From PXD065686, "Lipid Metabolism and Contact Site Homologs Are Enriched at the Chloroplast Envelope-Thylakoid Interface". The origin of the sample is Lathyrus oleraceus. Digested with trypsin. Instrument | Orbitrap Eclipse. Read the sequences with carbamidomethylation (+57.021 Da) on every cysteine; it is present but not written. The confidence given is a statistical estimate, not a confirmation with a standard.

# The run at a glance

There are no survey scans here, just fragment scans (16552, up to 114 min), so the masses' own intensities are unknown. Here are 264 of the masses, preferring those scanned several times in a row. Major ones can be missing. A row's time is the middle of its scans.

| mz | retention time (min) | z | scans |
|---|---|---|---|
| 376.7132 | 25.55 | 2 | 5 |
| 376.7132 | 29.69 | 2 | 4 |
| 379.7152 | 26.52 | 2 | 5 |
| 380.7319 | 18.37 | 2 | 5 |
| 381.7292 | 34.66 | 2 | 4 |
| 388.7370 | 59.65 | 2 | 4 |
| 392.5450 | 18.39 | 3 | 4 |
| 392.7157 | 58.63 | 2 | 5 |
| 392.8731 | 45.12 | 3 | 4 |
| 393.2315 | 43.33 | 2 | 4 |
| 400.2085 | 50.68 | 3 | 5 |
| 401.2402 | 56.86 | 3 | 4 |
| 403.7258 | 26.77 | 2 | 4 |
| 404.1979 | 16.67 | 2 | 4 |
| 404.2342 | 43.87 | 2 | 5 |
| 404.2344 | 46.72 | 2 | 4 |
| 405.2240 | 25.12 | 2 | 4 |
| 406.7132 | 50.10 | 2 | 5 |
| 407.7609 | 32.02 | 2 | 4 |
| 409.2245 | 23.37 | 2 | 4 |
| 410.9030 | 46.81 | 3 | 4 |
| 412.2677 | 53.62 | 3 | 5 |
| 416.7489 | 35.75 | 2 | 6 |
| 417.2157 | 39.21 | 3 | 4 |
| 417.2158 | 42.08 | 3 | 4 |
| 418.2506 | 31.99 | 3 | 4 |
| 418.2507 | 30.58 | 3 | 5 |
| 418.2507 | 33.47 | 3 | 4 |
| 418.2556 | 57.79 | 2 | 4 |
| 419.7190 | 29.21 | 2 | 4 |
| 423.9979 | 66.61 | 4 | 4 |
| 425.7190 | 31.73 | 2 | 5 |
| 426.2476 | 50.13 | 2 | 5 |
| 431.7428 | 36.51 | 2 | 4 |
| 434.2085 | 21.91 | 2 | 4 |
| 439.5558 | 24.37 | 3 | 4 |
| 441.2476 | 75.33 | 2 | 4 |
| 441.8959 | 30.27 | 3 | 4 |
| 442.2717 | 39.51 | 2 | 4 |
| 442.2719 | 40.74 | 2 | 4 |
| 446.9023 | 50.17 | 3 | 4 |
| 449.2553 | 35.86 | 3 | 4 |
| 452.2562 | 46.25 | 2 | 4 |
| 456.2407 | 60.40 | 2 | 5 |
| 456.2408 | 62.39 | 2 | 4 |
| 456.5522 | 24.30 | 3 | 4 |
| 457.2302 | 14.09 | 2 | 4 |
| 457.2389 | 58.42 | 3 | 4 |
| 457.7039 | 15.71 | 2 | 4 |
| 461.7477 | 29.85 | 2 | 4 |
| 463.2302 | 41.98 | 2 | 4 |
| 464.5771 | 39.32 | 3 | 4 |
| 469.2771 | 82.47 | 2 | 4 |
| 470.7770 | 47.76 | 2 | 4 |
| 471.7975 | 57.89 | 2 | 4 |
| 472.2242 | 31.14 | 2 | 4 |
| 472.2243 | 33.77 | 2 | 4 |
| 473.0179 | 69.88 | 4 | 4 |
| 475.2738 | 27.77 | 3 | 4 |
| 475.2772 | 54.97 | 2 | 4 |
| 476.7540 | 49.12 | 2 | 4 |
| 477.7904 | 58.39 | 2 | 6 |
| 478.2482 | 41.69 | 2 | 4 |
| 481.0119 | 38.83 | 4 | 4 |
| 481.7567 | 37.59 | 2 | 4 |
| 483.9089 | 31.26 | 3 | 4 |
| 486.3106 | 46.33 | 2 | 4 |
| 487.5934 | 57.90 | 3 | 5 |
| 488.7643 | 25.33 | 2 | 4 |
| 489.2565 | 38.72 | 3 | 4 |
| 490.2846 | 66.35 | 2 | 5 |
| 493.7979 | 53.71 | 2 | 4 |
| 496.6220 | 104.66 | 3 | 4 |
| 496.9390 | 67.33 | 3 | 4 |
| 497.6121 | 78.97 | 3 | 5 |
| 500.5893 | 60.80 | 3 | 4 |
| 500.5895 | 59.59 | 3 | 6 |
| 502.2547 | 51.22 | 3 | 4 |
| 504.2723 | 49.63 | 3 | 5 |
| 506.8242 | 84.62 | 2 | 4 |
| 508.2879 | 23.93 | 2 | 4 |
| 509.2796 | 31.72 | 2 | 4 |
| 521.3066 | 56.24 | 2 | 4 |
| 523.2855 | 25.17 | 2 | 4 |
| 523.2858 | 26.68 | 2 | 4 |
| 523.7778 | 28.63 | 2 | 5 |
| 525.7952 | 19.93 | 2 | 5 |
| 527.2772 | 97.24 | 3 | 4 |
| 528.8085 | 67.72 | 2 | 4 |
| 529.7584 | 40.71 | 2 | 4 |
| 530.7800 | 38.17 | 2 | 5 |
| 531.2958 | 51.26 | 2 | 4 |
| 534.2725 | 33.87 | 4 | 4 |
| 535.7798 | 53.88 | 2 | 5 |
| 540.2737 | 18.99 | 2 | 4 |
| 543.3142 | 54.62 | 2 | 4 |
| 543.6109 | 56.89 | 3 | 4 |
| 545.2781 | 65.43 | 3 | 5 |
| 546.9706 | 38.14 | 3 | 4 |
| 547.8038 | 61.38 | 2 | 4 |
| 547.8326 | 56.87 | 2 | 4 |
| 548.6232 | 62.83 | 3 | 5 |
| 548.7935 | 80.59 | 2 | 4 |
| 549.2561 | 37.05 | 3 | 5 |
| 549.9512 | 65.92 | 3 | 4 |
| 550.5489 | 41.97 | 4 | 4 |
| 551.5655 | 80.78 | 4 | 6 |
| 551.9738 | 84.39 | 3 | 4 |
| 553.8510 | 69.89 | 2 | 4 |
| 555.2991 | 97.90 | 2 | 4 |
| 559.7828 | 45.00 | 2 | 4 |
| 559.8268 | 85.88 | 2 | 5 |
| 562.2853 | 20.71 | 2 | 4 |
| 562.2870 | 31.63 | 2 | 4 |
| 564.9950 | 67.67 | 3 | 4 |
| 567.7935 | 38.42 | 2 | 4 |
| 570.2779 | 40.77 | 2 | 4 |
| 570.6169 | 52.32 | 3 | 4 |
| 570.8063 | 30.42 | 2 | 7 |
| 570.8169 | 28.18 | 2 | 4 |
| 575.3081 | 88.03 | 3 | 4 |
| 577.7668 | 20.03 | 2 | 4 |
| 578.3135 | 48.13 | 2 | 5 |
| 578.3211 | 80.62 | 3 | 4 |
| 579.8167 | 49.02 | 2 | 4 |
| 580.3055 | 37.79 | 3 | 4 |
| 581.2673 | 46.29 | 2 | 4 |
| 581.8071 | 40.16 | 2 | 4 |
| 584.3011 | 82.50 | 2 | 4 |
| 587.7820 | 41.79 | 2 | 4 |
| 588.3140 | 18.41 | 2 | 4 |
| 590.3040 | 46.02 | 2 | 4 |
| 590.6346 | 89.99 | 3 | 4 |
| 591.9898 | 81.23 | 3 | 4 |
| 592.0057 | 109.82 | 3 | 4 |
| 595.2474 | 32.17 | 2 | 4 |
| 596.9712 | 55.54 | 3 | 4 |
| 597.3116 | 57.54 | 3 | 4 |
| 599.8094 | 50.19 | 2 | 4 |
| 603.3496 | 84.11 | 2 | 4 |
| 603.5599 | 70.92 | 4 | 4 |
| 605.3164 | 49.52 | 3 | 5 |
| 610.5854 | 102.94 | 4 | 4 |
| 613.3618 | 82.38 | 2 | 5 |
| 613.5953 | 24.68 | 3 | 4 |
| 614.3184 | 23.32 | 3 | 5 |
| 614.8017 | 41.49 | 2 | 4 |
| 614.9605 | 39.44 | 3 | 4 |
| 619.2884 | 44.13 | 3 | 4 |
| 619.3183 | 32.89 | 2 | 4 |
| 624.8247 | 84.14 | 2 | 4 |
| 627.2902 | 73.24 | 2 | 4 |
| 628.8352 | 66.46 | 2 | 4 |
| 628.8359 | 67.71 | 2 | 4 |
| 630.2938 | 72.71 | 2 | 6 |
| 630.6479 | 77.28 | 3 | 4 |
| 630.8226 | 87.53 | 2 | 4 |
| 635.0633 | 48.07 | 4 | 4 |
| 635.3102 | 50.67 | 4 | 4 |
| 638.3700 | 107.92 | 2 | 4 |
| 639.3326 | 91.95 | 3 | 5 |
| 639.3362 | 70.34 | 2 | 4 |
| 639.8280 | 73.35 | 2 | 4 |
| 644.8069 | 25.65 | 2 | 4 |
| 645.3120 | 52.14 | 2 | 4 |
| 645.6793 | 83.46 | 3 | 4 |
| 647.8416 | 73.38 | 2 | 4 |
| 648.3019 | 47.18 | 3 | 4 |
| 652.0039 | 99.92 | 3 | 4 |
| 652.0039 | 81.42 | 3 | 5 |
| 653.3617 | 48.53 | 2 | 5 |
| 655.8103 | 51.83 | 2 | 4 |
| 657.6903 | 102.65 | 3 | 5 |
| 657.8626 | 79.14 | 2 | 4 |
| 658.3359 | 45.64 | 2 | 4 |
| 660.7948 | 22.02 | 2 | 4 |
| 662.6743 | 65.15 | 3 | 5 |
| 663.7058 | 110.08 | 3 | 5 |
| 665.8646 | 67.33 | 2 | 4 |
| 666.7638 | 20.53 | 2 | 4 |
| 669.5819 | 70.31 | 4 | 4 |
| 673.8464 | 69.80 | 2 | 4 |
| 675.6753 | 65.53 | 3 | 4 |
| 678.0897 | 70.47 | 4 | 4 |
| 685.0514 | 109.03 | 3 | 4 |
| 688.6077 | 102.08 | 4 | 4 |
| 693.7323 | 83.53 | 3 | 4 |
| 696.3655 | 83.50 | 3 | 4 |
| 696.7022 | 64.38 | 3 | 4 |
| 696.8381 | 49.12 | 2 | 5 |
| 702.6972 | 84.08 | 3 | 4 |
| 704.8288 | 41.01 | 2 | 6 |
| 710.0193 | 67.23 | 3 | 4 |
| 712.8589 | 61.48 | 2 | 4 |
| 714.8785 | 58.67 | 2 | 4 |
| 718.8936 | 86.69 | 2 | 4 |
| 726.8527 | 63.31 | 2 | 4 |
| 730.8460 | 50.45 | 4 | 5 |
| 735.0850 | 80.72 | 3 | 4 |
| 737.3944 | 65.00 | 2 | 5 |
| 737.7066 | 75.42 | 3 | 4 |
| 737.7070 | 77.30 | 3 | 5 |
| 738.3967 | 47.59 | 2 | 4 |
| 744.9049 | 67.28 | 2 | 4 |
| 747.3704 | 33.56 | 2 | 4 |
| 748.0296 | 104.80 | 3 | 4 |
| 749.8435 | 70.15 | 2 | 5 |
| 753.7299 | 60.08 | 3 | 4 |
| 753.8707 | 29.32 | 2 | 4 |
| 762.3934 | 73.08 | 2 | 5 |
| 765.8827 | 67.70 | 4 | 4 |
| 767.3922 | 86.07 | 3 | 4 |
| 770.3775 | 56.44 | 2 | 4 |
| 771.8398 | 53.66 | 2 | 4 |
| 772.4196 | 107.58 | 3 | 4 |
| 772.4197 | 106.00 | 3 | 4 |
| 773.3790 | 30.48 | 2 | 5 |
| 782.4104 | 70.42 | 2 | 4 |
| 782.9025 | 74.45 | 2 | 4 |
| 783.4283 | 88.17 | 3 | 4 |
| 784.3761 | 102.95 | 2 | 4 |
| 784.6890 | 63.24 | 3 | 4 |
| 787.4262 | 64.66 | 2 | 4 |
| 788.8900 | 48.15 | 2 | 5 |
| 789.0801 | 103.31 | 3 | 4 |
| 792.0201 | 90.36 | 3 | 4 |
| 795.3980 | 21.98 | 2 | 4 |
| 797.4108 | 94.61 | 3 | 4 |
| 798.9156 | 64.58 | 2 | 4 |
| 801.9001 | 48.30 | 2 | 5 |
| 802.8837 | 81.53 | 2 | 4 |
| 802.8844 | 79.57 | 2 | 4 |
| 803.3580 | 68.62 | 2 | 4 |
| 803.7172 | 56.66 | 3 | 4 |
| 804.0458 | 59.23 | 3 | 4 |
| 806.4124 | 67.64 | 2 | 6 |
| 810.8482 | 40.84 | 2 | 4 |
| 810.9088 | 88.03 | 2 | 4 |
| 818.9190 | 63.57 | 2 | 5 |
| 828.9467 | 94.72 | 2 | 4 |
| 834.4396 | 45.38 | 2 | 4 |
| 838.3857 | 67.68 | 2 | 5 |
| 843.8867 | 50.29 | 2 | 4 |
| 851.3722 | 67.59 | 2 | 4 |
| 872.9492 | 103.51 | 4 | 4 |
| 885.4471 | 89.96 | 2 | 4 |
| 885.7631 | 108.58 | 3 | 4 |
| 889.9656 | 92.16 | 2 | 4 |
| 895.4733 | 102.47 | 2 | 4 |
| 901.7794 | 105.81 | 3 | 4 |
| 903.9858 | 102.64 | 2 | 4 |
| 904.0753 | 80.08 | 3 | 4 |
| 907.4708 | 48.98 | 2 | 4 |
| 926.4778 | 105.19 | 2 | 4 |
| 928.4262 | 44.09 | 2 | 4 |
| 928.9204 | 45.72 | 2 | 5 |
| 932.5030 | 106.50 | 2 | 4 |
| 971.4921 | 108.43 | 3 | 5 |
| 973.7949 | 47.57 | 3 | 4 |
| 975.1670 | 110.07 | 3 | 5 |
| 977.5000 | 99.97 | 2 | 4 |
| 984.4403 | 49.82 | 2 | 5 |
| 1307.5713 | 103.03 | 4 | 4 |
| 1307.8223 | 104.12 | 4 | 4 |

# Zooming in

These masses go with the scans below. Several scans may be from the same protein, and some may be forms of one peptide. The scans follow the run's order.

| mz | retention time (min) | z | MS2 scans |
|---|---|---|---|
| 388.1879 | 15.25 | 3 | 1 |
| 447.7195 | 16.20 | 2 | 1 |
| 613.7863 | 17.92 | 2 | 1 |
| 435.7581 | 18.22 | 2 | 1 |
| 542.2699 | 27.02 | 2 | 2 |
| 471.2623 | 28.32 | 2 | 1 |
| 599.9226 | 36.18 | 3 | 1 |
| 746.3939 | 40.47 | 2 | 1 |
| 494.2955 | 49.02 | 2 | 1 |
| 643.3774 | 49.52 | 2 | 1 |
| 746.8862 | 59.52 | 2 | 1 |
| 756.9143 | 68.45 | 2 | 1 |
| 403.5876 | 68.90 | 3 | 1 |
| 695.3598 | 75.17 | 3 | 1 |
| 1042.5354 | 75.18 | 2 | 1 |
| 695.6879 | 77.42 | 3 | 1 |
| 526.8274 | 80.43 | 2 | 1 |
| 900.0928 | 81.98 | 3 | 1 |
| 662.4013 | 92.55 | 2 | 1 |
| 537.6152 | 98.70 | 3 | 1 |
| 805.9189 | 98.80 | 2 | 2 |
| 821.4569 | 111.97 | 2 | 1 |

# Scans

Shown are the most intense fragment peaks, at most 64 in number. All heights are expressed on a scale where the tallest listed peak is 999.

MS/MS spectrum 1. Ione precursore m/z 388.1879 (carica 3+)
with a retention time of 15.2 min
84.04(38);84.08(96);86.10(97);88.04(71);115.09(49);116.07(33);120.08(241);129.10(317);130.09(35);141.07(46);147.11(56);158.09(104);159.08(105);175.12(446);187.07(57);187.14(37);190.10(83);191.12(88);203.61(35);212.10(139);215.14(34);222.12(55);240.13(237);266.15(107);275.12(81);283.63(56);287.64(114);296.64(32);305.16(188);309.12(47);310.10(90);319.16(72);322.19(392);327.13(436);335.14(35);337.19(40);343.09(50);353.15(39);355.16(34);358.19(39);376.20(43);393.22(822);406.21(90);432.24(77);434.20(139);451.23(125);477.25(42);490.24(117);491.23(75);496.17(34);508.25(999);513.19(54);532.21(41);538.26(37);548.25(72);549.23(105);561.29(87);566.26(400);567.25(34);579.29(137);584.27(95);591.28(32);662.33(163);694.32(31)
Labelled peaks: 175.12 (y1), 322.19 (y2), 393.22 (y3), 508.25 (y4), 579.29 (y5), 694.32 (y6), 584.27 (b5), 158.09 (y1-NH3), 305.16 (y2-NH3), 376.20 (y3-NH3), 490.24 (y4-H2O), 491.23 (y4-NH3), 240.13 (b2-H2O), 337.19 (b3-H2O), 451.23 (b4-H2O), 566.26 (b5-H2O), 283.63 (b5-H2O++), 159.08 (DA-CO internal), 187.07 (DA internal), 212.10 (PN internal), 327.13 (PND internal), 513.19 (PNDAD internal), 84.04 (imm E-H2O), 84.08 (imm K-NH3), 88.04 (imm D), 120.08 (imm F)
Shortlist: {"EKPNDADAFR": "99%"}

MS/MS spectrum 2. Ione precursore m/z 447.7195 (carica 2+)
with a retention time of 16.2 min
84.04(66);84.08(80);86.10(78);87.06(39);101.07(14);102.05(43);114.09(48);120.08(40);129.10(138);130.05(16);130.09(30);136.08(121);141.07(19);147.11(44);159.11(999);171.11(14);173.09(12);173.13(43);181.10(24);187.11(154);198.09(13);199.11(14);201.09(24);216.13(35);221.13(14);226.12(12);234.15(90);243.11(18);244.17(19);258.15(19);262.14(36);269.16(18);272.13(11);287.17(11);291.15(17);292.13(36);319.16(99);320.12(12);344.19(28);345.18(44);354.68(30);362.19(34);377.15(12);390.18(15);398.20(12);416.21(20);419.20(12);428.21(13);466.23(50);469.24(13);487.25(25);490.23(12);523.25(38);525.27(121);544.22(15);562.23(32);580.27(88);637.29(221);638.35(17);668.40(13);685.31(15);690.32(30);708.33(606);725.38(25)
Labelled peaks: 147.11 (y1), 262.14 (y2), 319.16 (y3), 466.23 (y4), 523.25 (y5), 580.27 (y6), 637.29 (y7), 708.33 (y8), 187.11 (b2), 258.15 (b3), 129.10 (y1-H2O), 130.09 (y1-NH3), 690.32 (y8-H2O), 159.11 (a2), 171.11 (VA internal), 243.11 (AGGG internal), 320.12 (FGD internal), 377.15 (GFGD internal), 84.08 (imm K-NH3), 120.08 (imm F)
Shortlist: {"SVAGGGFGDK": "99%"}

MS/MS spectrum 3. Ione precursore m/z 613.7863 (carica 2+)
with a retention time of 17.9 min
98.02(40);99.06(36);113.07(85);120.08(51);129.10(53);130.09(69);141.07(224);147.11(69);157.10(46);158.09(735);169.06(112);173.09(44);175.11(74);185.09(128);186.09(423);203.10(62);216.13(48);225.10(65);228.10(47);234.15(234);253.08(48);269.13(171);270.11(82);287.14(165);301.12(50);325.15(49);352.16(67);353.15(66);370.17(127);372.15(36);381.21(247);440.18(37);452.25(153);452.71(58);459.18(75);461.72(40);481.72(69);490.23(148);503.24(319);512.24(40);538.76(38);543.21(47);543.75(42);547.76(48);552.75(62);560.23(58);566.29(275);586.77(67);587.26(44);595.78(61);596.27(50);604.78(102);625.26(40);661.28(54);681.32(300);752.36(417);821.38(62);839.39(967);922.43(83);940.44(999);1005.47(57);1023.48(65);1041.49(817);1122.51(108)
Labelled peaks: 147.11 (y1), 234.15 (y2), 381.21 (y3), 452.25 (y4), 566.29 (y5), 681.32 (y6), 752.36 (y7), 839.39 (y8), 940.44 (y9), 1041.49 (y10), 186.09 (b2), 287.14 (b3), 661.28 (b7), 129.10 (y1-H2O), 130.09 (y1-NH3), 216.13 (y2-H2O), 821.38 (y8-H2O), 922.43 (y9-H2O), 461.72 (y9-H2O++), 1023.48 (y10-H2O), 512.24 (y10-H2O++), 547.76 (y11-H2O++), 169.06 (b2-NH3), 269.13 (b3-H2O), 270.11 (b3-NH3), 370.17 (b4-H2O), 158.09 (a2), 604.78 (prec-H2O++), 173.09 (AT internal), 175.11 (TT-CO internal), 185.09 (TT-H2O internal), 203.10 (TT internal), 301.12 (ADN internal), 372.15 (ADNA internal), 120.08 (imm F)
Shortlist: {"NATTSADNAFSK": "99%"}

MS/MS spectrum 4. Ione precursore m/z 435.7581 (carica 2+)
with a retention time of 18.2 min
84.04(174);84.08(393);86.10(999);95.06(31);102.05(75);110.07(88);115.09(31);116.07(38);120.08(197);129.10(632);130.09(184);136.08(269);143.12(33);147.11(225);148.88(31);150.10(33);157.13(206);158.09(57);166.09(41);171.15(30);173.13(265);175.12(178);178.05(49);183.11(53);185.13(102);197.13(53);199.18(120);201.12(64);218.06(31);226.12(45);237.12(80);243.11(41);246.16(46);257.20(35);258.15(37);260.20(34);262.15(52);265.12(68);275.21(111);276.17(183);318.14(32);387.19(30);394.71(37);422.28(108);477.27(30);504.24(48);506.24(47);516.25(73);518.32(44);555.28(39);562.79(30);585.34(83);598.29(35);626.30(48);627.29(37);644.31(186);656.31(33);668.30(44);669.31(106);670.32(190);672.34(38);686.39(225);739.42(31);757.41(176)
Labelled peaks: 147.11 (y1), 275.21 (y2), 422.28 (y3), 585.34 (y4), 686.39 (y5), 185.13 (b2), 129.10 (y1-H2O), 130.09 (y1-NH3), 257.20 (y2-H2O), 739.42 (y6-H2O), 157.13 (a2), 237.12 (TY-CO internal), 265.12 (TY internal), 276.17 (FK internal), 84.08 (imm K-NH3), 86.10 (imm L/I), 120.08 (imm F), 136.08 (imm Y)
Shortlist: {"LATYFKK": "99%"}

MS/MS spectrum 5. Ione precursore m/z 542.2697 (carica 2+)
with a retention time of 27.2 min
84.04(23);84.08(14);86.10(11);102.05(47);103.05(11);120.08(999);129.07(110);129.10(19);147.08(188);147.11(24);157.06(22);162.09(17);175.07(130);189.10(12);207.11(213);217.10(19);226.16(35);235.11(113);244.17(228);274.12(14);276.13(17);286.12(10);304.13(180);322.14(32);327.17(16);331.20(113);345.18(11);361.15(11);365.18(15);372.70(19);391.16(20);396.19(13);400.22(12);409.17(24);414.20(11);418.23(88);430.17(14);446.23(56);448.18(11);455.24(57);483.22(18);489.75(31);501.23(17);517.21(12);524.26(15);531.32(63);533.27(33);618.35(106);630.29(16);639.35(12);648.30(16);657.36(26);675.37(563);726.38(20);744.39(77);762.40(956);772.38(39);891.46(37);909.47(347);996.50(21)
Labelled peaks: 147.11 (y1), 244.17 (y2), 331.20 (y3), 418.23 (y4), 531.32 (y5), 618.35 (y6), 675.37 (y7), 762.40 (y8), 909.47 (y9), 455.24 (y9++), 996.50 (y10), 175.07 (b2), 322.14 (b3), 409.17 (b4), 129.10 (y1-H2O), 226.16 (y2-H2O), 400.22 (y4-H2O), 657.36 (y7-H2O), 744.39 (y8-H2O), 372.70 (y8-H2O++), 891.46 (y9-H2O), 446.23 (y9-H2O++), 489.75 (y10-H2O++), 157.06 (b2-H2O), 304.13 (b3-H2O), 391.16 (b4-H2O), 448.18 (b5-H2O), 648.30 (b7-H2O), 147.08 (a2), 533.27 (prec-H2O++), 207.11 (SF-CO internal), 217.10 (SF-H2O internal), 235.11 (SF internal), 345.18 (SGSL internal), 84.08 (imm K-NH3), 86.10 (imm L/I), 120.08 (imm F)
Shortlist: {"SSFSGSLSSPK": "99%"}

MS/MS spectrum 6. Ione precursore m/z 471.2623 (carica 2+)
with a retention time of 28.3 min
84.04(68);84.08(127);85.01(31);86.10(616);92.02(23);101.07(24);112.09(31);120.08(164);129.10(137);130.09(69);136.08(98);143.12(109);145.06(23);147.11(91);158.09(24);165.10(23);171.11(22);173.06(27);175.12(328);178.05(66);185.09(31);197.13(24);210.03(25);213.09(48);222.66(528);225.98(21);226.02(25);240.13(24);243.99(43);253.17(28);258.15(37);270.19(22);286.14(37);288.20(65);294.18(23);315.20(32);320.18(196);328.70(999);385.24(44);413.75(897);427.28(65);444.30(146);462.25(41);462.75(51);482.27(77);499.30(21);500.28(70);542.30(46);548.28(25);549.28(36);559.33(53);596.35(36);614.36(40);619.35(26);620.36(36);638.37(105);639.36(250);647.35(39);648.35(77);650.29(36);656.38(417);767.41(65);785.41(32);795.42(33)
Labelled peaks: 175.12 (y1), 444.30 (y3), 559.33 (y4), 656.38 (y5), 328.70 (y5++), 385.24 (y6++), 413.75 (y7++), 173.06 (b2), 286.14 (b3), 158.09 (y1-NH3), 427.28 (y3-NH3), 542.30 (y4-NH3), 638.37 (y5-H2O), 639.36 (y5-NH3), 320.18 (y5-NH3++), 145.06 (a2), 258.15 (a3), 462.25 (prec-H2O++), 462.75 (prec-NH3++), 143.12 (GI-CO internal), 171.11 (GI internal), 185.09 (PD-CO internal), 213.09 (PD internal), 270.19 (IR internal), 482.27 (PDIR internal), 86.10 (imm L/I), 112.09 (imm R-NH3)
Shortlist: {"DGIPDIRR": "98%"}

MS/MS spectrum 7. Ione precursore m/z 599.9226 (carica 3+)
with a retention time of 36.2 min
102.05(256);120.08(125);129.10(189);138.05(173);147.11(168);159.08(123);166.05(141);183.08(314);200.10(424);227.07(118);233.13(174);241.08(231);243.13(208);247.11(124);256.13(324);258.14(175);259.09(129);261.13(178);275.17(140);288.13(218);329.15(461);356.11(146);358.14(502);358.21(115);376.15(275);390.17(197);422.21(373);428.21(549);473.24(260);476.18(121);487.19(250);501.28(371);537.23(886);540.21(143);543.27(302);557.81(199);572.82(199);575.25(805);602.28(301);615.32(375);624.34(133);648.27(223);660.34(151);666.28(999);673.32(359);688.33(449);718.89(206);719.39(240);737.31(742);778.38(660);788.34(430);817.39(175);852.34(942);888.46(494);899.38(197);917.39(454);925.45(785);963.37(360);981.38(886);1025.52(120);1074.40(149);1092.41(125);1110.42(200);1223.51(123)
Labelled peaks: 147.11 (y1), 275.17 (y2), 422.21 (y3), 537.23 (y4), 666.28 (y5), 737.31 (y6), 852.34 (y7), 981.38 (y8), 1110.42 (y9), 1223.51 (y10), 200.10 (b2), 329.15 (b3), 428.21 (b4), 575.25 (b5), 688.33 (b6), 129.10 (y1-H2O), 258.14 (y2-NH3), 358.21 (y3-CH4SO), 473.24 (y4-CH4SO), 602.28 (y5-CH4SO), 648.27 (y5-H2O), 673.32 (y6-CH4SO), 788.34 (y7-CH4SO), 917.39 (y8-CH4SO), 963.37 (y8-H2O), 1092.41 (y9-H2O), 183.08 (b2-NH3), 624.34 (b6-CH4SO), 660.34 (a6), 899.38 (prec++), 233.13 (M(ox)L-CO internal), 241.08 (EE-H2O internal), 243.13 (LE internal), 247.11 (VM(ox) internal), 259.09 (EE internal), 261.13 (M(ox)L internal), 358.14 (EVM(ox)-H2O internal), 376.15 (EVM(ox) internal), 390.17 (M(ox)LE internal), 102.05 (imm E)
Shortlist: {"AQEVM(ox)LEEDAEDM(ox)QK": "99%"}
Likely co-fragmented peptide: SSVFYNPQTR [z=2] - 501.28 (y4), 615.32 (y5), 778.38 (y6), 925.45 (y7)

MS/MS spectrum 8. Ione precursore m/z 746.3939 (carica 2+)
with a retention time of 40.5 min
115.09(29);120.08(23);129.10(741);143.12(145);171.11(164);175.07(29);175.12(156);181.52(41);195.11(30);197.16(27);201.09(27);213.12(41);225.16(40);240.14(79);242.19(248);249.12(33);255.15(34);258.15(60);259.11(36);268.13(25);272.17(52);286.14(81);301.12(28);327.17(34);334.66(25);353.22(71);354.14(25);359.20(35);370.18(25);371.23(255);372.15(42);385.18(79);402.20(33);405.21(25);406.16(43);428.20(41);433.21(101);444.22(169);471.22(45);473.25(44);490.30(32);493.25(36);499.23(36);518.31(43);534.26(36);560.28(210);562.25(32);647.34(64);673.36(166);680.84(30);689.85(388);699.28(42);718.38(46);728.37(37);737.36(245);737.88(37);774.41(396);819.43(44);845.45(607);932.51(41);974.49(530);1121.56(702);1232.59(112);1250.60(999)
Labelled peaks: 175.12 (y1), 272.17 (y2), 359.20 (y3), 473.25 (y4), 560.28 (y5), 673.36 (y6), 774.41 (y7), 845.45 (y8), 974.49 (y9), 1121.56 (y10), 1250.60 (y11), 689.85 (y12++), 242.19 (b2), 371.23 (b3), 647.34 (b5), 718.38 (b6), 819.43 (b7), 932.51 (b8), 255.15 (y2-NH3), 1232.59 (y11-H2O), 680.84 (y12-H2O++), 225.16 (b2-NH3), 353.22 (b3-H2O), 737.88 (prec-NH3++), 201.09 (EA internal), 240.14 (KE-H2O internal), 258.15 (KE internal), 402.20 (LSNS internal), 405.21 (KEF internal), 406.16 (EFE internal), 534.26 (KEFE internal), 120.08 (imm F)
Shortlist: {"LKEFEATLSNSPR": "99%"}

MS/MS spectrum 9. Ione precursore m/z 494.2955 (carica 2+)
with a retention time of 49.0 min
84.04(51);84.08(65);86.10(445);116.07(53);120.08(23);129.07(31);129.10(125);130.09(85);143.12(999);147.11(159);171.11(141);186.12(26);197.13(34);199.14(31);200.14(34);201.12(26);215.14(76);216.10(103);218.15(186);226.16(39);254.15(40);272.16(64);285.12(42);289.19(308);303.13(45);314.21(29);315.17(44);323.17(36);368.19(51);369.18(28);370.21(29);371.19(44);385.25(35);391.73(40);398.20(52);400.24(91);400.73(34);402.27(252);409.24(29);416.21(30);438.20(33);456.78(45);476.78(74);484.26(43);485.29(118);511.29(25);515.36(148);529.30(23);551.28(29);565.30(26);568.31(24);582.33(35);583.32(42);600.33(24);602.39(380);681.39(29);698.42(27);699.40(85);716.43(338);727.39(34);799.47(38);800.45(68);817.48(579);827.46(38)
Labelled peaks: 147.11 (y1), 218.15 (y2), 289.19 (y3), 402.27 (y4), 515.36 (y5), 602.39 (y6), 716.43 (y7), 817.48 (y8), 409.24 (y8++), 171.11 (b2), 272.16 (b3), 699.40 (b7), 129.10 (y1-H2O), 130.09 (y1-NH3), 200.14 (y2-H2O), 201.12 (y2-NH3), 385.25 (y4-NH3), 698.42 (y7-H2O), 799.47 (y8-H2O), 800.45 (y8-NH3), 400.24 (y8-H2O++), 400.73 (y8-NH3++), 456.78 (y9-H2O++), 254.15 (b3-H2O), 568.31 (b6-H2O), 681.39 (b7-H2O), 143.12 (a2), 485.29 (prec-H2O++), 197.13 (LT-H2O internal), 215.14 (LT internal), 216.10 (TN internal), 285.12 (TNS-H2O internal), 303.13 (TNS internal), 314.21 (SLL internal), 315.17 (NSL internal), 416.21 (LTNS internal), 84.08 (imm K-NH3), 86.10 (imm L/I)
Shortlist: {"GLTNSLLAAK": "99%"}

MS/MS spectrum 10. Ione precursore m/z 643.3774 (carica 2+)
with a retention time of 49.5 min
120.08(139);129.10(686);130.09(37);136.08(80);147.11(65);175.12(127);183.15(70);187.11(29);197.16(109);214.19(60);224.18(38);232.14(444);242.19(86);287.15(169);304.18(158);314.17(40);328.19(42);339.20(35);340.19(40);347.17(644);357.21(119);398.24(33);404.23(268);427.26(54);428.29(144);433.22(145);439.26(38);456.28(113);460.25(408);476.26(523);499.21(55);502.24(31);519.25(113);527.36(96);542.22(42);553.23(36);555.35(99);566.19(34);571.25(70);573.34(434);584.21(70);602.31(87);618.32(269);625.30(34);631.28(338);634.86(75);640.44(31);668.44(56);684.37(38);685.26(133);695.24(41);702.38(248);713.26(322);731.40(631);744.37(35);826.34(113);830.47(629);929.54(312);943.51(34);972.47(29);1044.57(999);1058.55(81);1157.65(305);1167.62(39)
Labelled peaks: 175.12 (y1), 232.14 (y2), 404.23 (y4), 519.25 (y5), 618.32 (y6), 731.40 (y7), 830.47 (y8), 929.54 (y9), 1044.57 (y10), 1157.65 (y11), 242.19 (b2), 357.21 (b3), 456.28 (b4), 555.35 (b5), 668.44 (b6), 224.18 (b2-H2O), 339.20 (b3-H2O), 340.19 (b3-NH3), 439.26 (b4-NH3), 214.19 (a2), 428.29 (a4), 527.36 (a5), 640.44 (a6), 314.17 (DVV internal), 328.19 (IDV internal), 427.26 (IDVV internal)
Shortlist: {"KIDVVIVDTAGR": "99%"}

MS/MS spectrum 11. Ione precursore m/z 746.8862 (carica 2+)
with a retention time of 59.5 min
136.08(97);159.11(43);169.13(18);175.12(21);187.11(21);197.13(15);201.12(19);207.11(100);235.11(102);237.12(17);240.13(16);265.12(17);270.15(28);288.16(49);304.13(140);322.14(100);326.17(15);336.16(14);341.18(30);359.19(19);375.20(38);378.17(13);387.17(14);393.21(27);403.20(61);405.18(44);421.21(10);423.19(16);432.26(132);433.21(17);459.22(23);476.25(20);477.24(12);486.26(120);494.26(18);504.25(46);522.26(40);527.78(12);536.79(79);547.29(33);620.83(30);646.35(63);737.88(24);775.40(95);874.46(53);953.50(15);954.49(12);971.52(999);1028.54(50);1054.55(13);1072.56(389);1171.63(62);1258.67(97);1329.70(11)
Labelled peaks: 175.12 (y1), 432.26 (y4), 547.29 (y5), 646.35 (y6), 775.40 (y7), 874.46 (y8), 971.52 (y9), 486.26 (y9++), 1072.56 (y10), 536.79 (y10++), 1171.63 (y11), 1258.67 (y12), 1329.70 (y13), 235.11 (b2), 322.14 (b3), 421.21 (b4), 522.26 (b5), 953.50 (y9-H2O), 954.49 (y9-NH3), 1054.55 (y10-H2O), 527.78 (y10-H2O++), 620.83 (y12-H2O++), 304.13 (b3-H2O), 403.20 (b4-H2O), 504.25 (b5-H2O), 207.11 (a2), 393.21 (a4), 494.26 (a5), 737.88 (prec-H2O++), 159.11 (SV-CO internal), 169.13 (PV-CO internal), 187.11 (SV internal), 197.13 (PV internal), 201.12 (VT internal), 270.15 (SVT-H2O internal), 288.16 (SVT internal), 326.17 (PVE internal), 359.19 (ASVT internal), 136.08 (imm Y)
Shortlist: {"YASVTPVEVDGSIR": "99%"}

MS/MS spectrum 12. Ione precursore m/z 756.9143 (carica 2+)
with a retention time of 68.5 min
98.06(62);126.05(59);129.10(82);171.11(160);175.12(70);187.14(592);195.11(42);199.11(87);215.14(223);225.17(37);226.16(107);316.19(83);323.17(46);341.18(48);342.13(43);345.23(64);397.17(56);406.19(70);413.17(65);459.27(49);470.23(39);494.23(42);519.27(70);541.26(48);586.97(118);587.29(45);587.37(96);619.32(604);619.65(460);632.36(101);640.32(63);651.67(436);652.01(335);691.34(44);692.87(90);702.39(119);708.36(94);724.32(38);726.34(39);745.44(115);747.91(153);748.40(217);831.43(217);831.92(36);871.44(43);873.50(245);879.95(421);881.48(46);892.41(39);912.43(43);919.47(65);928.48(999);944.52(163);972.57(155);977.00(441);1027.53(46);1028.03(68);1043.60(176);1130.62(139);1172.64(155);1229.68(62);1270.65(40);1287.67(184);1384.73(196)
Labelled peaks: 175.12 (y1), 406.19 (y3), 519.27 (y4), 632.36 (y5), 745.44 (y6), 873.50 (y7), 972.57 (y8), 1043.60 (y9), 1172.64 (y10), 1287.67 (y11), 1384.73 (y12), 692.87 (y12++), 226.16 (b2), 341.18 (b3), 470.23 (b4), 541.26 (b5), 881.48 (b8), 1270.65 (y11-NH3), 323.17 (b3-H2O), 747.91 (prec-H2O++), 748.40 (prec-NH3++), 342.13 (PDE internal), 413.17 (PDEA internal)
Shortlist: {"KPDEAVQLLLACR": "99%"}

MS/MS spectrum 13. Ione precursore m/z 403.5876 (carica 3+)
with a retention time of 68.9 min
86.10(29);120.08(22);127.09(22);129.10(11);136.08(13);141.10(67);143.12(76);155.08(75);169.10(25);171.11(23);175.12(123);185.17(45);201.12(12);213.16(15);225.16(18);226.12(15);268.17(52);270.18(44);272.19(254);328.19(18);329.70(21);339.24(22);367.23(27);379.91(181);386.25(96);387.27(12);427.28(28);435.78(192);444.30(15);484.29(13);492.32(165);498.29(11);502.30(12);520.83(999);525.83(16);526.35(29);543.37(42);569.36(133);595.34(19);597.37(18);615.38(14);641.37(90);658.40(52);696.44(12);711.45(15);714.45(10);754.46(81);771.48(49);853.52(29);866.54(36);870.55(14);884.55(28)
Labelled peaks: 175.12 (y1), 444.30 (y3), 543.37 (y4), 272.19 (y4++), 658.40 (y5), 329.70 (y5++), 771.48 (y6), 386.25 (y6++), 870.55 (y7), 435.78 (y7++), 492.32 (y8++), 520.83 (y9++), 569.36 (y10++), 379.91 (y10+++), 169.10 (b2), 226.12 (b3), 427.28 (y3-NH3), 526.35 (y4-NH3), 641.37 (y5-NH3), 754.46 (y6-NH3), 853.52 (y7-NH3), 141.10 (a2), 127.09 (PG-CO internal), 143.12 (GL-CO internal), 155.08 (PG internal), 171.11 (GL internal), 185.17 (LV-CO internal), 213.16 (LV internal), 268.17 (PGL internal), 270.18 (GLV internal), 328.19 (VID internal), 367.23 (PGLV internal), 484.29 (DVLR internal), 595.34 (PGLVID internal), 86.10 (imm L/I)
Shortlist: {"APGLVIDVLRR": "99%"}

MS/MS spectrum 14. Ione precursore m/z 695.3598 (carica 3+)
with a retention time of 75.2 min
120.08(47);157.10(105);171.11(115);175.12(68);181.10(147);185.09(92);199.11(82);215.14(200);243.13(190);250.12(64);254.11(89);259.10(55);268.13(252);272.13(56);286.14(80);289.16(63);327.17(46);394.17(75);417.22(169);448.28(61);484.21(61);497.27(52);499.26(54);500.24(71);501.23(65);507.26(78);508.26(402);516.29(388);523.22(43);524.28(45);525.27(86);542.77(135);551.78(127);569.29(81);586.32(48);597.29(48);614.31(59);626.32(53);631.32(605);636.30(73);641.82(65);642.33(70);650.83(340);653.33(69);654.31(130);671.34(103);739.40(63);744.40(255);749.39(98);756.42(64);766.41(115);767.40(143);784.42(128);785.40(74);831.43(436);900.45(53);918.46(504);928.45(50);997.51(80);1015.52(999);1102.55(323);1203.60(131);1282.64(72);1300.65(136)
Labelled peaks: 175.12 (y1), 289.16 (y2), 417.22 (y3), 516.29 (y4), 631.32 (y5), 744.40 (y6), 831.43 (y7), 918.46 (y8), 1015.52 (y9), 508.26 (y9++), 1102.55 (y10), 551.78 (y10++), 1203.60 (y11), 1300.65 (y12), 650.83 (y12++), 243.13 (b2), 501.23 (b5), 671.34 (b7), 784.42 (b8), 499.26 (y4-NH3), 900.45 (y8-H2O), 997.51 (y9-H2O), 542.77 (y10-H2O++), 1282.64 (y12-H2O), 641.82 (y12-H2O++), 484.21 (b5-NH3), 597.29 (b6-NH3), 653.33 (b7-H2O), 654.31 (b7-NH3), 766.41 (b8-H2O), 767.40 (b8-NH3), 215.14 (a2), 756.42 (a8), 157.10 (SP-CO internal), 171.11 (GI internal), 181.10 (PT-H2O internal), 185.09 (SP internal), 199.11 (PT internal), 259.10 (SNG internal), 268.13 (PTS-H2O internal), 286.14 (PTS internal), 642.33 (y12-H2O++ isotope)
Shortlist: {"LESNGIGLPTSPSSLDVQNR": "99%"}

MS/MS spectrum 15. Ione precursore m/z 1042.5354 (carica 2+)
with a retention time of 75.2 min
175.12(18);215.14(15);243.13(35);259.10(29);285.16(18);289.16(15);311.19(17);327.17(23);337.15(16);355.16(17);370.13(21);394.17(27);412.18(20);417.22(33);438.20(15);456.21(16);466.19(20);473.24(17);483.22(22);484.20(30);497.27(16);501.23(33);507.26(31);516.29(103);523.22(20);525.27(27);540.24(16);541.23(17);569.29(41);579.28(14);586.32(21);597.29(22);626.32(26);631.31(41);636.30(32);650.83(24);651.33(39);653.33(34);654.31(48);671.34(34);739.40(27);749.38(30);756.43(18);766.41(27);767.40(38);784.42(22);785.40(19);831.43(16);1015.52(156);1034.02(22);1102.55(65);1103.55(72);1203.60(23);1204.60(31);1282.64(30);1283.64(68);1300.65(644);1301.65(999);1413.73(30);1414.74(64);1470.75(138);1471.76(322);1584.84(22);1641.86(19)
Same neutral mass as scan 14, in a different charge state and at about the same time. Recurring here: that scan's y4, y5, y7, y9, y10, y11, y12 and y12++.
Labelled peaks: 175.12 (y1), 289.16 (y2), 417.22 (y3), 516.29 (y4), 631.31 (y5), 831.43 (y7), 1015.52 (y9), 1102.55 (y10), 1203.60 (y11), 1300.65 (y12), 650.83 (y12++), 1413.73 (y13), 1470.75 (y14), 243.13 (b2), 501.23 (b5), 671.34 (b7), 784.42 (b8), 1282.64 (y12-H2O), 483.22 (b5-H2O), 484.20 (b5-NH3), 597.29 (b6-NH3), 653.33 (b7-H2O), 654.31 (b7-NH3), 766.41 (b8-H2O), 767.40 (b8-NH3), 215.14 (a2), 473.24 (a5), 756.43 (a8), 1034.02 (prec-NH3++), 259.10 (SNG internal), 285.16 (NGI internal), 1103.55 (y10 isotope), 1204.60 (y11 isotope), 1301.65 (y12 isotope)
Shortlist: {"LESNGIGLPTSPSSLDVQNR": "99%"}

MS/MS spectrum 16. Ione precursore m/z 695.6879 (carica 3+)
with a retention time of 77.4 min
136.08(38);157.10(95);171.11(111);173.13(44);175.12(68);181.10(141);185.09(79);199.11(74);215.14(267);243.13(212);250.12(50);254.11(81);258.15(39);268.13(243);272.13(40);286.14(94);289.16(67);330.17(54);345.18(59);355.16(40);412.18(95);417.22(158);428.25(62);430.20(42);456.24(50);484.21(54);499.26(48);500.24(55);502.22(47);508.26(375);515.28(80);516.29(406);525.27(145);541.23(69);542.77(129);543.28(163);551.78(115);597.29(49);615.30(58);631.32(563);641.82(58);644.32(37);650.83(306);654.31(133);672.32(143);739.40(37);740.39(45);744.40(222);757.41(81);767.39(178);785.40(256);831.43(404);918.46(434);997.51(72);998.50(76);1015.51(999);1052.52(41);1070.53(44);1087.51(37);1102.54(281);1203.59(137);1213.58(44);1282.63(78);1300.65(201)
Against scan 14, the neutral mass is about 0.98 Da heavier. Recurring here: scan 14's y8, y9, y9++, y10, y10++, y11, y12 and y12++. Shifted by that mass: that scan's b5 to 502.22, b7 to 672.32, b8 to 785.40.
Labelled peaks: 175.12 (y1), 289.16 (y2), 417.22 (y3), 516.29 (y4), 631.32 (y5), 744.40 (y6), 831.43 (y7), 918.46 (y8), 1015.51 (y9), 508.26 (y9++), 1102.54 (y10), 551.78 (y10++), 1203.59 (y11), 1300.65 (y12), 650.83 (y12++), 243.13 (b2), 330.17 (b3), 502.22 (b5), 615.30 (b6), 672.32 (b7), 785.40 (b8), 1070.53 (b11), 499.26 (y4-NH3), 997.51 (y9-H2O), 998.50 (y9-NH3), 542.77 (y10-H2O++), 1282.63 (y12-H2O), 641.82 (y12-H2O++), 484.21 (b5-H2O), 597.29 (b6-H2O), 654.31 (b7-H2O), 767.39 (b8-H2O), 1052.52 (b11-H2O), 215.14 (a2), 644.32 (a7), 757.41 (a8), 157.10 (SP-CO internal), 171.11 (GI internal), 181.10 (PT-H2O internal), 185.09 (SP internal), 199.11 (PT internal), 286.14 (N(deam)GI internal), 456.24 (LDVQ internal), 543.28 (y10-H2O++ isotope)
Shortlist: {"LESN(deam)GIGLPTSPSSLDVQNR": "98%"}

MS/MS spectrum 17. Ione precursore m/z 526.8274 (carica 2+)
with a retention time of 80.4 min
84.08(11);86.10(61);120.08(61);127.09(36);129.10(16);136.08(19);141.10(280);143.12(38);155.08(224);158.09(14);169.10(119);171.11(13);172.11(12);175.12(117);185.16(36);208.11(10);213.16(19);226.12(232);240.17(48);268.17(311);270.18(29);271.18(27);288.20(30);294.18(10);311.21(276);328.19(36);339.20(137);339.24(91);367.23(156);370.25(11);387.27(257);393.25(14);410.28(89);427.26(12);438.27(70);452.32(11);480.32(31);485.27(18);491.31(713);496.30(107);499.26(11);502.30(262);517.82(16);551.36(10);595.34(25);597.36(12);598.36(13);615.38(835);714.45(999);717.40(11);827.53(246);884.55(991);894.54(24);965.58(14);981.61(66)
Against scan 13, the neutral mass is about 156.10 Da lighter. The peaks in common include scan 13's b2, b3 and y1. Shifted by that mass: that scan's y3 to 288.20 (y2 here), y4 to 387.27 (y3 here), y5 to 502.30 (y4 here), y6 to 615.38 (y5 here), y7 to 714.45 (y6 here).
Labelled peaks: 175.12 (y1), 288.20 (y2), 387.27 (y3), 502.30 (y4), 615.38 (y5), 714.45 (y6), 827.53 (y7), 884.55 (y8), 981.61 (y9), 491.31 (y9++), 169.10 (b2), 226.12 (b3), 339.20 (b4), 438.27 (b5), 551.36 (b6), 158.09 (y1-NH3), 271.18 (y2-NH3), 370.25 (y3-NH3), 485.27 (y4-NH3), 598.36 (y5-NH3), 208.11 (b3-H2O), 141.10 (a2), 311.21 (a4), 410.28 (a5), 517.82 (prec-H2O++), 127.09 (PG-CO internal), 143.12 (GL-CO internal), 155.08 (PG internal), 171.11 (GL internal), 185.16 (LV-CO internal), 213.16 (LV internal), 268.17 (PGL internal), 270.18 (GLV internal), 328.19 (VID internal), 367.23 (PGLV internal), 427.26 (VIDV internal), 480.32 (PGLVI internal), 595.34 (PGLVID internal), 86.10 (imm L/I)
Shortlist: {"APGLVIDVLR": "99%"}

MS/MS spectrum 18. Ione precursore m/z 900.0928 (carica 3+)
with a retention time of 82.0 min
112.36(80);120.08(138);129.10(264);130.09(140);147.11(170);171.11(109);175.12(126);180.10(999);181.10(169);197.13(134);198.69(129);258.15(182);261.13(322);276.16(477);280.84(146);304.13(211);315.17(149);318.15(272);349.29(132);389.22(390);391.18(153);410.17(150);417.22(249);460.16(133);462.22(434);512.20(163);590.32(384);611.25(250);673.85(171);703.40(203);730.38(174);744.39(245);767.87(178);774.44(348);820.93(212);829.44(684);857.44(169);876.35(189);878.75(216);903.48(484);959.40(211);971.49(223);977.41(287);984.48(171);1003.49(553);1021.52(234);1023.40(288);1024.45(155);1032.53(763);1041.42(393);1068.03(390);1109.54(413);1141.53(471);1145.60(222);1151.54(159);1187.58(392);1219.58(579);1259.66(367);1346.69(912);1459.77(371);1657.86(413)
Labelled peaks: 147.11 (y1), 276.16 (y2), 391.18 (y3), 462.22 (y4), 590.32 (y5), 703.40 (y6), 774.44 (y7), 903.48 (y8), 1032.53 (y9), 1145.60 (y10), 1259.66 (y11), 1346.69 (y12), 673.85 (y12++), 1459.77 (y13), 730.38 (y13++), 1657.86 (y15), 829.44 (y15++), 1141.53 (y21++), 1219.58 (y23++), 261.13 (b2), 318.15 (b3), 417.22 (b4), 1041.42 (b10), 129.10 (y1-H2O), 130.09 (y1-NH3), 258.15 (y2-H2O), 820.93 (y15-NH3++), 197.13 (b2-CH4SO), 977.41 (b10-CH4SO), 1023.40 (b10-H2O), 389.22 (a4), 304.13 (M(ox)GV internal), 315.17 (LSN internal)
Shortlist: {"LM(ox)GVM(diox)EGGSMPTLSNLEEALKADEK": "45%", "LM(ox)GVMEGGSM(diox)PTLSNLEEALKADEK": "40%"}

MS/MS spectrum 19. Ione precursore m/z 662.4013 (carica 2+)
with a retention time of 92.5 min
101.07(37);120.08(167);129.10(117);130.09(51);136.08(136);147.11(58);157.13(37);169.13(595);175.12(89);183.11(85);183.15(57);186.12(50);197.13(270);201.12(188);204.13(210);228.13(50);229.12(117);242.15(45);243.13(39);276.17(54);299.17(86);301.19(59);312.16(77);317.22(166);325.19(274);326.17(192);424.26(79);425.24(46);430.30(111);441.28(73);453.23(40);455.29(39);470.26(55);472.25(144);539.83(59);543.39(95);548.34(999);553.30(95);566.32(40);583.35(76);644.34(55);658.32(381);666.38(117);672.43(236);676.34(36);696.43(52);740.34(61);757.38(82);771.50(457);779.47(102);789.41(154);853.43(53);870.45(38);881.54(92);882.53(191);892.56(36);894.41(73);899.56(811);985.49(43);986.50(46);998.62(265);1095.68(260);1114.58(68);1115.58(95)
Labelled peaks: 147.11 (y1), 204.13 (y2), 317.22 (y3), 430.30 (y4), 543.39 (y5), 672.43 (y6), 771.50 (y7), 899.56 (y8), 998.62 (y9), 1095.68 (y10), 548.34 (y10++), 229.12 (b2), 326.17 (b3), 425.24 (b4), 553.30 (b5), 129.10 (y1-H2O), 130.09 (y1-NH3), 186.12 (y2-H2O), 881.54 (y8-H2O), 882.53 (y8-NH3), 441.28 (y8-H2O++), 539.83 (y10-NH3++), 201.12 (a2), 169.13 (PV-CO internal), 197.13 (PV internal), 228.13 (VQ internal), 243.13 (EL internal), 312.16 (DPV internal), 325.19 (PVQ internal), 424.26 (PVQV internal), 455.29 (VELL internal), 470.26 (QVEL internal), 666.38 (PVQVEL internal), 101.07 (imm Q)
Shortlist: {"LDPVQVELLLGK": "99%"}

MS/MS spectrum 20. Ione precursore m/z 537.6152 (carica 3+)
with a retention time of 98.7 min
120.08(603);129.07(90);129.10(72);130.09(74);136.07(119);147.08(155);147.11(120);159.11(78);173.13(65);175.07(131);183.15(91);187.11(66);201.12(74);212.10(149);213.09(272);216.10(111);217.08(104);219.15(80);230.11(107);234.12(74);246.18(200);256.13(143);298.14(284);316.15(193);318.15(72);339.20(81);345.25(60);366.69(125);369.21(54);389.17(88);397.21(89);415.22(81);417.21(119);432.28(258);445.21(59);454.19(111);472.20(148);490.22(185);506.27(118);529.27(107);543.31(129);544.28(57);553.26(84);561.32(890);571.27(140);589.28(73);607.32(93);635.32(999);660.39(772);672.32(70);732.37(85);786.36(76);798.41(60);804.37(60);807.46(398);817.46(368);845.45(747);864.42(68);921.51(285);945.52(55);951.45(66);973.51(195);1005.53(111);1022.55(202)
Labelled peaks: 147.11 (y1), 246.18 (y2), 345.25 (y3), 173.13 (y3++), 432.28 (y4), 561.32 (y5), 660.39 (y6), 807.46 (y7), 921.51 (y8), 1022.55 (y9), 175.07 (b2), 389.17 (b4), 490.22 (b5), 589.28 (b6), 804.37 (b8), 951.45 (b9), 129.10 (y1-H2O), 130.09 (y1-NH3), 543.31 (y5-H2O), 1005.53 (y9-NH3), 256.13 (b3-H2O), 472.20 (b5-H2O), 571.27 (b6-H2O), 672.32 (b7-H2O), 786.36 (b8-H2O), 147.08 (a2), 159.11 (SV-CO internal), 187.11 (SV internal), 201.12 (TV internal), 216.10 (TN internal), 217.08 (DT internal), 298.14 (VDT-H2O internal), 316.15 (VDT internal), 415.22 (VDTV internal), 120.08 (imm F)
Shortlist: {"SSVDTVTNFVESVVK": "99%"}

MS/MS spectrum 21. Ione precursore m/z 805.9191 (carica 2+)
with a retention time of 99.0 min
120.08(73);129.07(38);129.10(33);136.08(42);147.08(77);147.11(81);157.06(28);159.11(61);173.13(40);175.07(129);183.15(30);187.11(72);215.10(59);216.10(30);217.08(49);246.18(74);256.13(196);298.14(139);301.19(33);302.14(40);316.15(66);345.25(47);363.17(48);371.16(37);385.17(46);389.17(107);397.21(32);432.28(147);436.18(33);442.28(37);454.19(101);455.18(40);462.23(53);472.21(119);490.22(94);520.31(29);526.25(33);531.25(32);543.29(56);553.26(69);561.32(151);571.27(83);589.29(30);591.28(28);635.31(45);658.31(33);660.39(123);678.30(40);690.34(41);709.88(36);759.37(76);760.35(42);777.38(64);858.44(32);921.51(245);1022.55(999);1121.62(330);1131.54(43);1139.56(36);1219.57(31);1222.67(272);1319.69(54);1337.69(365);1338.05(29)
Same neutral mass as scan 20, at another charge and at about the same time. Recurring here: that scan's y1, y2, y3, y4, y5, y6, y8 and y9.
Labelled peaks: 147.11 (y1), 246.18 (y2), 345.25 (y3), 432.28 (y4), 561.32 (y5), 660.39 (y6), 921.51 (y8), 1022.55 (y9), 1121.62 (y10), 1222.67 (y11), 1337.69 (y12), 175.07 (b2), 389.17 (b4), 490.22 (b5), 589.29 (b6), 129.10 (y1-H2O), 1319.69 (y12-H2O), 709.88 (y13-H2O++), 157.06 (b2-H2O), 256.13 (b3-H2O), 371.16 (b4-H2O), 472.21 (b5-H2O), 571.27 (b6-H2O), 147.08 (a2), 159.11 (SV-CO internal), 187.11 (SV internal), 215.10 (VD internal), 216.10 (TN internal), 217.08 (DT internal), 298.14 (VDT-H2O internal), 302.14 (SVD internal), 316.15 (VDT internal), 363.17 (TNF internal), 462.23 (VTNF internal), 120.08 (imm F)
Shortlist: {"SSVDTVTNFVESVVK": "99%"}

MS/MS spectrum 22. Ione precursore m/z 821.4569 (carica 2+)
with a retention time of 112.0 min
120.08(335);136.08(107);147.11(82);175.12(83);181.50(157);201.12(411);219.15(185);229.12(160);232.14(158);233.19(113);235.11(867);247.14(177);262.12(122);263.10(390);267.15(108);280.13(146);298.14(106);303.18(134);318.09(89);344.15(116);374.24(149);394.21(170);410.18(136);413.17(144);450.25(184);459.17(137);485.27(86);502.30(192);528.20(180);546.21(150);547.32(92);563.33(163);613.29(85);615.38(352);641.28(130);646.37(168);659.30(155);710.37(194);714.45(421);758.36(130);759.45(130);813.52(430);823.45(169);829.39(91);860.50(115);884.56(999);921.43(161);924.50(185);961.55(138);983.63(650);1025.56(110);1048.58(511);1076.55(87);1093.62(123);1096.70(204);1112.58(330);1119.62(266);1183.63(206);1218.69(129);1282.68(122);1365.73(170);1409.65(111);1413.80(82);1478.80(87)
Labelled peaks: 147.11 (y1), 374.24 (y3), 502.30 (y4), 615.38 (y5), 714.45 (y6), 813.52 (y7), 884.56 (y8), 983.63 (y9), 1096.70 (y10), 1413.80 (y13), 229.12 (b2), 344.15 (b3), 459.17 (b4), 546.21 (b5), 758.36 (b7), 829.39 (b8), 485.27 (y4-NH3), 528.20 (b5-H2O), 641.28 (b6-H2O), 201.12 (a2), 318.09 (DDS internal)
Shortlist: {"DLDDSLVAVVIQNLK": "99%"}

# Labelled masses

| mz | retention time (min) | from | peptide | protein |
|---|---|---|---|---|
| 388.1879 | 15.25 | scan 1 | EKPNDADAFR | Uncharacterized protein (A0A9D5A003) |
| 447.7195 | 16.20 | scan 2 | SVAGGGFGDK | Uncharacterized protein (A0A9D5A003) |
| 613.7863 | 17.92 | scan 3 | NATTSADNAFSK | Rhodanese domain-containing protein (A0A9D4WRC5) |
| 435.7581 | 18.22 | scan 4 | LATYFKK | signal-recognition-particle GTPase (A0A9D4XQV9) |
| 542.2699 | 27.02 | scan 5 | SSFSGSLSSPK | OEP16 |
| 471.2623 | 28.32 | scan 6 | DGIPDIRR | Rhodanese domain-containing protein (A0A9D4WRC5) |
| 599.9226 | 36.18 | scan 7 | AQEVM(ox)LEEDAEDM(ox)QK | signal-recognition-particle GTPase (A0A9D4XQV9) |
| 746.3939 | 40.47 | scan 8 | LKEFEATLSNSPR | Uncharacterized protein (A0A9D5A003) |
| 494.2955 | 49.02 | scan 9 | GLTNSLLAAK | Uncharacterized protein (A0A9D5A003) |
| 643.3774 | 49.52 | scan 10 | KIDVVIVDTAGR | signal-recognition-particle GTPase (A0A9D4XQV9) |
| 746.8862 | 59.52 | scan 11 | YASVTPVEVDGSIR | Rhodanese domain-containing protein (A0A9D4WRC5) |
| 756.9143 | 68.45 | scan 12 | KPDEAVQLLLACR | Uncharacterized protein (A0A9D5A003) |
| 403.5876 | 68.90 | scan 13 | APGLVIDVLRR | Rhodanese domain-containing protein (A0A9D4WRC5) |
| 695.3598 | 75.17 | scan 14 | LESNGIGLPTSPSSLDVQNR | Rhodanese domain-containing protein (A0A9D4WRC5) |
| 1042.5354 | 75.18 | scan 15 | LESNGIGLPTSPSSLDVQNR | Rhodanese domain-containing protein (A0A9D4WRC5) |
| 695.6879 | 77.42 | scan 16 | LESN(deam)GIGLPTSPSSLDVQNR | Rhodanese domain-containing protein (A0A9D4WRC5) |
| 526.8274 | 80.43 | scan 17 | APGLVIDVLR | Rhodanese domain-containing protein (A0A9D4WRC5) |
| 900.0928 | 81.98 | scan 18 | LM(ox)GVM(diox)EGGSMPTLSNLEEALKADEK (site uncertain) | signal-recognition-particle GTPase (A0A9D4XQV9) |
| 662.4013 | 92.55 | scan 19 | LDPVQVELLLGK | Uncharacterized protein (A0A9D5A003) |
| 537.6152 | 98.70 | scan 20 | SSVDTVTNFVESVVK | Rhodanese domain-containing protein (A0A9D4WRC5) |
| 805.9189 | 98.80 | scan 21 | SSVDTVTNFVESVVK | Rhodanese domain-containing protein (A0A9D4WRC5) |
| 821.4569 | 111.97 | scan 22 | DLDDSLVAVVIQNLK | Rhodanese domain-containing protein (A0A9D4WRC5) |

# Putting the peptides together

- Scans 1, 2, 8, 9, 12 and 19: 6 peptides of Uncharacterized protein (KIW84_076871, A0A9D5A003). These scans cover residues 43-52, 189-201, 232-241, 277-299 and 321-332 of its 436 residues.
- Scans 3, 6, 11, 13, 14, 15, 16, 17, 20, 21 and 22: 8 peptides of Rhodanese domain-containing protein (KIW84_052980, A0A9D4WRC5). These scans cover residues 168-194, 224-234, 367-374, 380-393, 401-415 and 566-585 of its 618 residues.
- Scans 4, 7, 10 and 18: 4 peptides of signal-recognition-particle GTPase (KIW84_031312, A0A9D4XQV9). These scans cover residues 191-197, 253-264, 377-391 and 500-524 of its 561 residues.